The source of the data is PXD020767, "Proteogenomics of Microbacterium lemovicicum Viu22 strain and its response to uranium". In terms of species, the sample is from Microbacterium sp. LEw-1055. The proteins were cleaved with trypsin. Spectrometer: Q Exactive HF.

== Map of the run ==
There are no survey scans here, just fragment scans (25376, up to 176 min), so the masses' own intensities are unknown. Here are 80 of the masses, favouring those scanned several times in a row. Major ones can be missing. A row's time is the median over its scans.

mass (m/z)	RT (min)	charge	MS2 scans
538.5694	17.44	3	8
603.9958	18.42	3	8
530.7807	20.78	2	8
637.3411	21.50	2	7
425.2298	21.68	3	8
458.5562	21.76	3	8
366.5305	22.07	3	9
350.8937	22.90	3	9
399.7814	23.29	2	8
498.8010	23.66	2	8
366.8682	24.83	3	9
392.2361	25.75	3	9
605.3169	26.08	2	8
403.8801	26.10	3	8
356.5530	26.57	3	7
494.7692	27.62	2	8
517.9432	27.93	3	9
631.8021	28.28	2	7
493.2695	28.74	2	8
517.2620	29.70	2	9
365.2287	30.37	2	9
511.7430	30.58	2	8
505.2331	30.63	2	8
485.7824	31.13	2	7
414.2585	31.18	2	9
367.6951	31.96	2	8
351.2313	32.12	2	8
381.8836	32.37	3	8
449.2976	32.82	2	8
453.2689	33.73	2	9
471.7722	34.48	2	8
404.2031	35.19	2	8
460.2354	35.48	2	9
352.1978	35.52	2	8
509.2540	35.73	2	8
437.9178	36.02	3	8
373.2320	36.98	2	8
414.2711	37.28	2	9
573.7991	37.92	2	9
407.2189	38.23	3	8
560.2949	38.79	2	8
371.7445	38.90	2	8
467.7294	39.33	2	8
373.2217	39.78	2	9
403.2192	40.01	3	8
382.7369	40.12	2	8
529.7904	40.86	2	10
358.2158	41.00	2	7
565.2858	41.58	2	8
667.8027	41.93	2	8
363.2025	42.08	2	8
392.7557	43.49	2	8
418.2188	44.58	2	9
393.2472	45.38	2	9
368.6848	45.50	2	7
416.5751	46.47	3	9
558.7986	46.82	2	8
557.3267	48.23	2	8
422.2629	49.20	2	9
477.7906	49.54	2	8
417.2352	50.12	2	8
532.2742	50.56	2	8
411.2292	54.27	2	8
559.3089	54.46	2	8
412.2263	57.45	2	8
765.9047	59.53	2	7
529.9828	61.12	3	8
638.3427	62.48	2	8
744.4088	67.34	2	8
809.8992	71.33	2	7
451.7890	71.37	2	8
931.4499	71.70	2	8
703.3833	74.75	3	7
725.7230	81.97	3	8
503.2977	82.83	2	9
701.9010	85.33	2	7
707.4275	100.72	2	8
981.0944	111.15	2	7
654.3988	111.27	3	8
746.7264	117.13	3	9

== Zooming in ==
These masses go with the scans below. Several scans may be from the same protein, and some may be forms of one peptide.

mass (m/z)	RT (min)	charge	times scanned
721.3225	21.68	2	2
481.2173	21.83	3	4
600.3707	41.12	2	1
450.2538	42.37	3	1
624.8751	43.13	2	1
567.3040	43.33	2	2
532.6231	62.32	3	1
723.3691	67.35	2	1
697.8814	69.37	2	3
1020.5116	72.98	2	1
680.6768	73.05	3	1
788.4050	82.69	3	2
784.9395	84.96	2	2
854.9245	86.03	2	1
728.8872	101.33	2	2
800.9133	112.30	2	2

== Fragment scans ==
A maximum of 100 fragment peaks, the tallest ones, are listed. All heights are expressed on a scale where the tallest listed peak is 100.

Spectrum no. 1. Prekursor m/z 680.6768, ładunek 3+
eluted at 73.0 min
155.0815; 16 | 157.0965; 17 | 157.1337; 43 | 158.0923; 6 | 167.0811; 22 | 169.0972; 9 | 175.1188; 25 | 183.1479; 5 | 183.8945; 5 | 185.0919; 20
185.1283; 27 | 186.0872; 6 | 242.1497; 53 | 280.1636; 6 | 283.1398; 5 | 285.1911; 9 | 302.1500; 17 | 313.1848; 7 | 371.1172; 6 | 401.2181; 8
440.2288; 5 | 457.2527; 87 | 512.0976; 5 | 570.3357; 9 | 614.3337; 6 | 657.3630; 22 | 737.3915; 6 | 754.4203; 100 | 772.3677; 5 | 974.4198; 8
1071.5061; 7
Fragment assignments: 175.1188 = y1 +R, 457.2527 = y4 +PAN, 570.3357 = y5 +L, 657.3630 = y6 +S, 754.4203 = y7 +P, 1071.5061 = y10 +DSD, 185.1283 = b2 +AL, 242.1497 = b3 +G, 313.1848 = b4 +A, 614.3337 = b7 +PGF, 158.0923 = y1-NH3, 440.2288 = y4-NH3, 737.3915 = y7-NH3, 157.1337 = a2, 285.1911 = a4, 155.0815 = int PG, 157.0965 = int PS-CO, 167.0811 = int PS-H2O, 169.0972 = int AP, 185.0919 = int PS, 186.0872 = int NA, 283.1398 = int PAN, 302.1500 = int PGF, 401.2181 = int PGFV
Peptide call: ALGAPGFVNAADSDPSLPANR
Estimated probability: 0.99

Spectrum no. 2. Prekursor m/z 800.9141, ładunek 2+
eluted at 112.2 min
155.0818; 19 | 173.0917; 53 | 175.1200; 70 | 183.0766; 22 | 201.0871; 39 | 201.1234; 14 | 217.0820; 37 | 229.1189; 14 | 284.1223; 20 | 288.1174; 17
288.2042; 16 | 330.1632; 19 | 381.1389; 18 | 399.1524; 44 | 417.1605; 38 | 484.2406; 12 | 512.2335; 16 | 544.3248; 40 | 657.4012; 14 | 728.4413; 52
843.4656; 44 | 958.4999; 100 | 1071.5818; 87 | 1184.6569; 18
Fragment assignments: 175.1200 = y1 +R, 288.2042 = y2 +L, 544.3248 = y4 +QQ, 657.4012 = y5 +L, 728.4413 = y6 +A, 843.4656 = y7 +D, 958.4999 = y8 +D, 1071.5818 = y9 +L, 1184.6569 = y10 +L, 201.0871 = b2 +EA, 417.1605 = b4 +TD, 183.0766 = b2-H2O, 284.1223 = b3-H2O, 399.1524 = b4-H2O, 512.2335 = b5-H2O, 173.0917 = a2, 201.1234 = int DL-CO, 217.0820 = int TD, 229.1189 = int DL, 288.1174 = int ATD
Peptide call: EATDLLDDALQQLR
Estimated probability: 0.99

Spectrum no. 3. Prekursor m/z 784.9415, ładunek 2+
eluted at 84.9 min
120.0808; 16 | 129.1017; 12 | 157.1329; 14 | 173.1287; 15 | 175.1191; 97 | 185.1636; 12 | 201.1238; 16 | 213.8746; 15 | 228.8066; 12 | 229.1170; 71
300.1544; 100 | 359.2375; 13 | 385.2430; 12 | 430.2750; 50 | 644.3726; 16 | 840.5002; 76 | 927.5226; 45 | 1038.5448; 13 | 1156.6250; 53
Fragment assignments: 175.1191 = y1 +R, 359.2375 = y3 +LA, 430.2750 = y4 +A, 644.3726 = y6 +VD, 840.5002 = y8 +PV, 927.5226 = y9 +S, 1156.6250 = y11 +TQ, 229.1170 = b2 +LD, 300.1544 = b3 +A, 1038.5448 = y10-NH3, 201.1238 = a2
Peptide call: LDALTQSPVVDALAR
Estimated probability: 0.90

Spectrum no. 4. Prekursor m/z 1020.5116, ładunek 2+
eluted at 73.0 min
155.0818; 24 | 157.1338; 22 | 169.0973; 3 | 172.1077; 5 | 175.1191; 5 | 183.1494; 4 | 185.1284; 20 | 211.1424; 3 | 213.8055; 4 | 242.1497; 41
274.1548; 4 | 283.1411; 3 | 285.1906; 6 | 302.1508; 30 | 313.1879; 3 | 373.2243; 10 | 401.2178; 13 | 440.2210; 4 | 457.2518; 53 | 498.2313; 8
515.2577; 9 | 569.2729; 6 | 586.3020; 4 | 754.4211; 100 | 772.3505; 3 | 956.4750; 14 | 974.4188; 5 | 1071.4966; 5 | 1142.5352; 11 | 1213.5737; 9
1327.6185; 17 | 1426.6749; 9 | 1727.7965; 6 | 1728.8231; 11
Same neutral mass as scan 1, at another charge and at about the same time. Recurring here: scan 1's b2, b3, b4, y1, y4, y7 and y10.
Fragment assignments: 175.1191 = y1 +R, 457.2518 = y4 +PAN, 754.4211 = y7 +PSL, 956.4750 = y9 +SD, 1071.4966 = y10 +D, 1142.5352 = y11 +A, 1213.5737 = y12 +A, 1327.6185 = y13 +N, 1426.6749 = y14 +V, 185.1284 = b2 +AL, 242.1497 = b3 +G, 313.1879 = b4 +A, 440.2210 = y4-NH3, 157.1338 = a2, 285.1906 = a4, 155.0818 = int PG, 169.0973 = int AP, 183.1494 = int LP-CO, 211.1424 = int LP, 283.1411 = int PAN, 302.1508 = int PGF, 401.2178 = int PGFV, 515.2577 = int PGFVN
Peptide call: ALGAPGFVNAADSDPSLPANR
Estimated probability: 0.99

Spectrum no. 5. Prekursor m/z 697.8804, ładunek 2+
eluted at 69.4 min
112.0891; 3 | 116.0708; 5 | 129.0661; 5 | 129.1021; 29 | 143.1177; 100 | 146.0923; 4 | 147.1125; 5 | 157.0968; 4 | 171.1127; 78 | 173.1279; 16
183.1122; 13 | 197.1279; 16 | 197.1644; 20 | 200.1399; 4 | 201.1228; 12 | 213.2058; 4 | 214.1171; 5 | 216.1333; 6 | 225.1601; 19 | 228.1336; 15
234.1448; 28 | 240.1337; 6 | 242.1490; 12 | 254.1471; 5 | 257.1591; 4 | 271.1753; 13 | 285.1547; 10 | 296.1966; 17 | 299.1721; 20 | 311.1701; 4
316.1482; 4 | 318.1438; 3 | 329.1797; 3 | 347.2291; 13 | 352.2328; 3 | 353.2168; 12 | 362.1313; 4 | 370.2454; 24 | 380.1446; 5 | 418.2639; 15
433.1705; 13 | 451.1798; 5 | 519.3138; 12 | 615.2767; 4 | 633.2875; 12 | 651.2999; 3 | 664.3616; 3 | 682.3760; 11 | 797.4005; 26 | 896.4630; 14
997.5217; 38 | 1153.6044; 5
Fragment assignments: 147.1125 = y1 +K, 234.1448 = y2 +S, 347.2291 = y3 +I, 418.2639 = y4 +A, 519.3138 = y5 +T, 682.3760 = y6 +Y, 797.4005 = y7 +D, 896.4630 = y8 +V, 997.5217 = y9 +T, 1153.6044 = y11 +GV, 171.1127 = b2 +GL, 242.1490 = b3 +A, 299.1721 = b4 +G, 129.1021 = y1-H2O, 216.1333 = y2-H2O, 664.3616 = y6-H2O, 143.1177 = a2, 271.1753 = a4, 129.0661 = int AG, 157.0968 = int GV, 173.1279 = int VT-CO, 183.1122 = int VT-H2O, 201.1228 = int VT, 228.1336 = int AGV, 316.1482 = int TVD, 329.1797 = int AGVT, 362.1313 = int DYT-H2O, 380.1446 = int DYT, 451.1798 = int DYTA
Peptide call: GLAGVTVDYTAISK
Estimated probability: 0.99
From: Citrate synthase (RSA3_10625, A0A147F743, Microbacterium testaceum)

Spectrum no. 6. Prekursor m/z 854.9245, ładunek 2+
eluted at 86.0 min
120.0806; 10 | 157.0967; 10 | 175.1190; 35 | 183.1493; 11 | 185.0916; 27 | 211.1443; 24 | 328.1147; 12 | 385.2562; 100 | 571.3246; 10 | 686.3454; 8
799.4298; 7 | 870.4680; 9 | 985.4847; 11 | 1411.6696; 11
Fragment assignments: 175.1190 = y1 +R, 385.2562 = y3 +PL, 571.3246 = y5 +AD, 686.3454 = y6 +D, 799.4298 = y7 +L, 870.4680 = y8 +A, 1411.6696 = y13, 211.1443 = b2 +LP, 183.1493 = a2, 157.0967 = int PS-CO, 185.0916 = int PS, 328.1147 = int PDD
Peptide call: LPSPDDVDALDADPLR
Estimated probability: 0.99

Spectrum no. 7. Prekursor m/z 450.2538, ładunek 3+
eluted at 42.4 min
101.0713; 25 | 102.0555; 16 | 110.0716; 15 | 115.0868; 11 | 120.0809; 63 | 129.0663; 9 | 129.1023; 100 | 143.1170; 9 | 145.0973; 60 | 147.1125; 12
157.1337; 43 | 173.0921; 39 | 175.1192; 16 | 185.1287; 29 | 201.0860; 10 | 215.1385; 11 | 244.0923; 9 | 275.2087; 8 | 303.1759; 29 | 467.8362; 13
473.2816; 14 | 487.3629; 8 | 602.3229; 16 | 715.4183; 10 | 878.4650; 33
Fragment assignments: 147.1125 = y1 +K, 275.2087 = y2 +K, 487.3629 = y4 +VL, 173.0921 = b2 +TA, 129.1023 = y1-H2O, 145.0973 = a2, 102.0555 = imm. E, 120.0809 = imm. F
Peptide call: TAAENEFVVLKK
Estimated probability: 0.90

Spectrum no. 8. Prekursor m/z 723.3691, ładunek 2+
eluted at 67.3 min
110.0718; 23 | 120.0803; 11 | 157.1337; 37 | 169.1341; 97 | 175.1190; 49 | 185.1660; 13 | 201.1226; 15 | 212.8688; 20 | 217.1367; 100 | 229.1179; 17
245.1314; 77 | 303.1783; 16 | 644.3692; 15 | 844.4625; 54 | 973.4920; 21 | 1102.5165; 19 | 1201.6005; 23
Fragment assignments: 175.1190 = y1 +R, 303.1783 = y3 +GA, 644.3692 = y6 +VIE, 844.4625 = y8 +AE, 973.4920 = y9 +E, 1102.5165 = y10 +E, 1201.6005 = y11 +V, 245.1314 = b2 +IM, 217.1367 = a2, 201.1226 = int VE-CO, 229.1179 = int VE
Peptide call: IMVEEAEVIEGAR
Estimated probability: 0.99

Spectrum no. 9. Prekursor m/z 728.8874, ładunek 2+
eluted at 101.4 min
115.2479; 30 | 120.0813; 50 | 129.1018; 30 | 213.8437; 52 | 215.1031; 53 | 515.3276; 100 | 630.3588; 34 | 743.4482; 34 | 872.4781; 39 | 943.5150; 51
Fragment assignments: 515.3276 = y5, 630.3588 = y6 +D, 743.4482 = y7 +L, 872.4781 = y8 +E, 943.5150 = y9 +A, 215.1031 = b2 +VD
Peptide call: VDADLAELDGILGR
Estimated probability: 0.90

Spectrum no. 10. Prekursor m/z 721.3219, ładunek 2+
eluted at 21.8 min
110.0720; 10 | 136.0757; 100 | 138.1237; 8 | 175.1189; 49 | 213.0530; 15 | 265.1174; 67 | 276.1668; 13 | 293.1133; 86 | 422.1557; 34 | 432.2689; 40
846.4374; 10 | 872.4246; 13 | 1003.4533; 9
Fragment assignments: 175.1189 = y1 +R, 276.1668 = y2 +T, 432.2689 = y3 +R, 293.1133 = b2 +YE, 422.1557 = b3 +E, 872.4246 = y8-NH3, 265.1174 = a2, 136.0757 = imm. Y
Peptide call: YEEMAAEADRTR
Estimated probability: 0.90

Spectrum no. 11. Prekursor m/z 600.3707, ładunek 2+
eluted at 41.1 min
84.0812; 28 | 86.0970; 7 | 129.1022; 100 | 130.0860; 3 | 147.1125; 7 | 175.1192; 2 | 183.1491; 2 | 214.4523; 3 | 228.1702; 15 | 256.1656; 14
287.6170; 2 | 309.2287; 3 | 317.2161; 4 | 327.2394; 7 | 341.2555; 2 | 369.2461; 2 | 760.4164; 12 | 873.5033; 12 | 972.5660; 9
Fragment assignments: 147.1125 = y1 +K, 317.2161 = y3 +AV, 760.4164 = y8, 873.5033 = y9 +L, 972.5660 = y10 +V, 228.1702 = b2 +VK, 327.2394 = b3 +V, 129.1022 = y1-H2O, 130.0860 = y1-NH3, 309.2287 = b3-H2O, 341.2555 = int KVL, 84.0812 = imm. K-NH3, 86.0970 = imm. L/I
Peptide call: VKVLGTGDIAVK
Estimated probability: 0.90

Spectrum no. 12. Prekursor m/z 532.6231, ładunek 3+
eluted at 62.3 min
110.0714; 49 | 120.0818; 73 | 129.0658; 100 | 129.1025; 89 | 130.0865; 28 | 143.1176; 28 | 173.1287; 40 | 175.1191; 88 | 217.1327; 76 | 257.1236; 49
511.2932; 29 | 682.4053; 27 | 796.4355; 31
Fragment assignments: 511.2932 = y4, 796.4355 = y7 +DAV, 129.0658 = b2 +GA, 257.1236 = b3 +Q, 129.1025 = y1-H2O, 130.0865 = y1-NH3, 110.0714 = imm. H, 120.0818 = imm. F
Peptide call: GAQVLSPFDAVHVQK
Estimated probability: 0.90

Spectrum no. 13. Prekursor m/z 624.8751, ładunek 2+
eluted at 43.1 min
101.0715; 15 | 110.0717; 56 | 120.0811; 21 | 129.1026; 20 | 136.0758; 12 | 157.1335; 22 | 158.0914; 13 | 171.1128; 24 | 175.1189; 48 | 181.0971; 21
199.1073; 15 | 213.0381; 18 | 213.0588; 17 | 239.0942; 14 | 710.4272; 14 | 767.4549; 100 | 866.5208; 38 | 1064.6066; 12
Fragment assignments: 175.1189 = y1 +R, 710.4272 = y6, 767.4549 = y7 +G, 866.5208 = y8 +V, 1064.6066 = y10 +PT, 158.0914 = y1-NH3, 157.1335 = a2, 171.1128 = int PT-CO, 181.0971 = int PT-H2O, 199.1073 = int PT, 110.0717 = imm. H
Peptide call: LAPTVGAHTLLR
Estimated probability: 0.90

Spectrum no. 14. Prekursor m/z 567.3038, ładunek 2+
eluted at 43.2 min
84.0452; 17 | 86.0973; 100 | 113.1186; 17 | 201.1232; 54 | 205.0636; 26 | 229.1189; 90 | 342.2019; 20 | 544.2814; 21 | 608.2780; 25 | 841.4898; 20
Fragment assignments: 608.2780 = y6, 229.1189 = b2 +VE, 342.2019 = b3 +L, 544.2814 = y6-CH4SO, 841.4898 = y9-CH4SO, 201.1232 = a2, 84.0452 = imm. E-H2O, 86.0973 = imm. L/I
Peptide call: VELAIAM(ox)SGAR
Estimated probability: 0.90

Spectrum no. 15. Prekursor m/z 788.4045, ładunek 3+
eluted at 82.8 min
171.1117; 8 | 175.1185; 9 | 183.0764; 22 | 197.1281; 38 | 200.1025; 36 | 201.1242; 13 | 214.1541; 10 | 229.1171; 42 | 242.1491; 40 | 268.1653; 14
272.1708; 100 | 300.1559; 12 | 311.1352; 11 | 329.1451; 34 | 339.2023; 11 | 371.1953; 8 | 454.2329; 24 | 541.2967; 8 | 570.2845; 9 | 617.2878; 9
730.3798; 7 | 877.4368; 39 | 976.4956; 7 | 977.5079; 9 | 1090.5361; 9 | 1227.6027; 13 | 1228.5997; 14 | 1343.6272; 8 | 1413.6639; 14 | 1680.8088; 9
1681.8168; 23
Fragment assignments: 175.1185 = y1 +R, 272.1708 = y2 +P, 617.2878 = y5 +ESE, 730.3798 = y6 +L, 877.4368 = y7 +F, 976.4956 = y8 +V, 1090.5361 = y9 +N, 1227.6027 = y10 +H, 1413.6639 = y12 +AD, 1680.8088 = y15 +PGI, 242.1491 = b3 +AAV, 371.1953 = b4 +E, 570.2845 = b6 +AQ, 214.1541 = a3, 171.1117 = int AV, 200.1025 = int AQ, 201.1242 = int VE-CO, 229.1171 = int VE, 268.1653 = int LPG, 300.1559 = int AVE, 311.1352 = int EAQ-H2O, 329.1451 = int EAQ, 339.2023 = int QLP, 1228.5997 = y10+i
Peptide call: AAVEAQLPGIADHNVFLESEPR
Estimated probability: 0.99

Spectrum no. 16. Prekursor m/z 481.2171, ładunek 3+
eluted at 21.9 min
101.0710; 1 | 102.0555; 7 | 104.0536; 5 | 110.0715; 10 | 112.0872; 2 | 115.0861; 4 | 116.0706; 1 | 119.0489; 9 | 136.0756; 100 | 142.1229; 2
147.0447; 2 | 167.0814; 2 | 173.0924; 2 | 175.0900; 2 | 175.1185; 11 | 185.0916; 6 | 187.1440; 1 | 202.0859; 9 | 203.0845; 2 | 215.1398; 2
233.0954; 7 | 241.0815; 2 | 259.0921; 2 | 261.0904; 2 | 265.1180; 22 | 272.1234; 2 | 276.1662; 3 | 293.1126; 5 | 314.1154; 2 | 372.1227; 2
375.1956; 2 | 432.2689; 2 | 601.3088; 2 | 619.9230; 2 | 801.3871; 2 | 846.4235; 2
The same neutral mass as scan 10, at another charge and at about the same time. The peaks in common include scan 10's b2, y1, y2 and y3.
Fragment assignments: 175.1185 = y1 +R, 276.1662 = y2 +T, 432.2689 = y3 +R, 293.1126 = b2 +YE, 601.3088 = y5-NH3, 801.3871 = y7-NH3, 265.1180 = a2, 175.0900 = int MA-CO, 203.0845 = int MA, 233.0954 = int EM-CO, 241.0815 = int EE-H2O, 259.0921 = int EE, 261.0904 = int EM, 272.1234 = int AAE, 102.0555 = imm. E, 104.0536 = imm. M, 112.0872 = imm. R-NH3, 136.0756 = imm. Y
Peptide call: YEEMAAEADRTR
Estimated probability: 0.90

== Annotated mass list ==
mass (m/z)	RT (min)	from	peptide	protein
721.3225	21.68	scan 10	YEEMAAEADRTR	-
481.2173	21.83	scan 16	YEEMAAEADRTR	-
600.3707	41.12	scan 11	VKVLGTGDIAVK	-
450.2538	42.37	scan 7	TAAENEFVVLKK	-
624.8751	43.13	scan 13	LAPTVGAHTLLR	-
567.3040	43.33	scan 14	VELAIAM(ox)SGAR	-
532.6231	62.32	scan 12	GAQVLSPFDAVHVQK	-
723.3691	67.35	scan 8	IMVEEAEVIEGAR	-
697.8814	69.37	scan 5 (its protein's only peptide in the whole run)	GLAGVTVDYTAISK	Citrate synthase (A0A147F743) (rests on one peptide)
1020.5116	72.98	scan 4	ALGAPGFVNAADSDPSLPANR	-
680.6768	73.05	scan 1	ALGAPGFVNAADSDPSLPANR	-
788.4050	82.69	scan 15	AAVEAQLPGIADHNVFLESEPR	-
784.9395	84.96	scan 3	LDALTQSPVVDALAR	-
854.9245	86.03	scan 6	LPSPDDVDALDADPLR	-
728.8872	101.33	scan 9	VDADLAELDGILGR	-
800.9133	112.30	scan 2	EATDLLDDALQQLR	-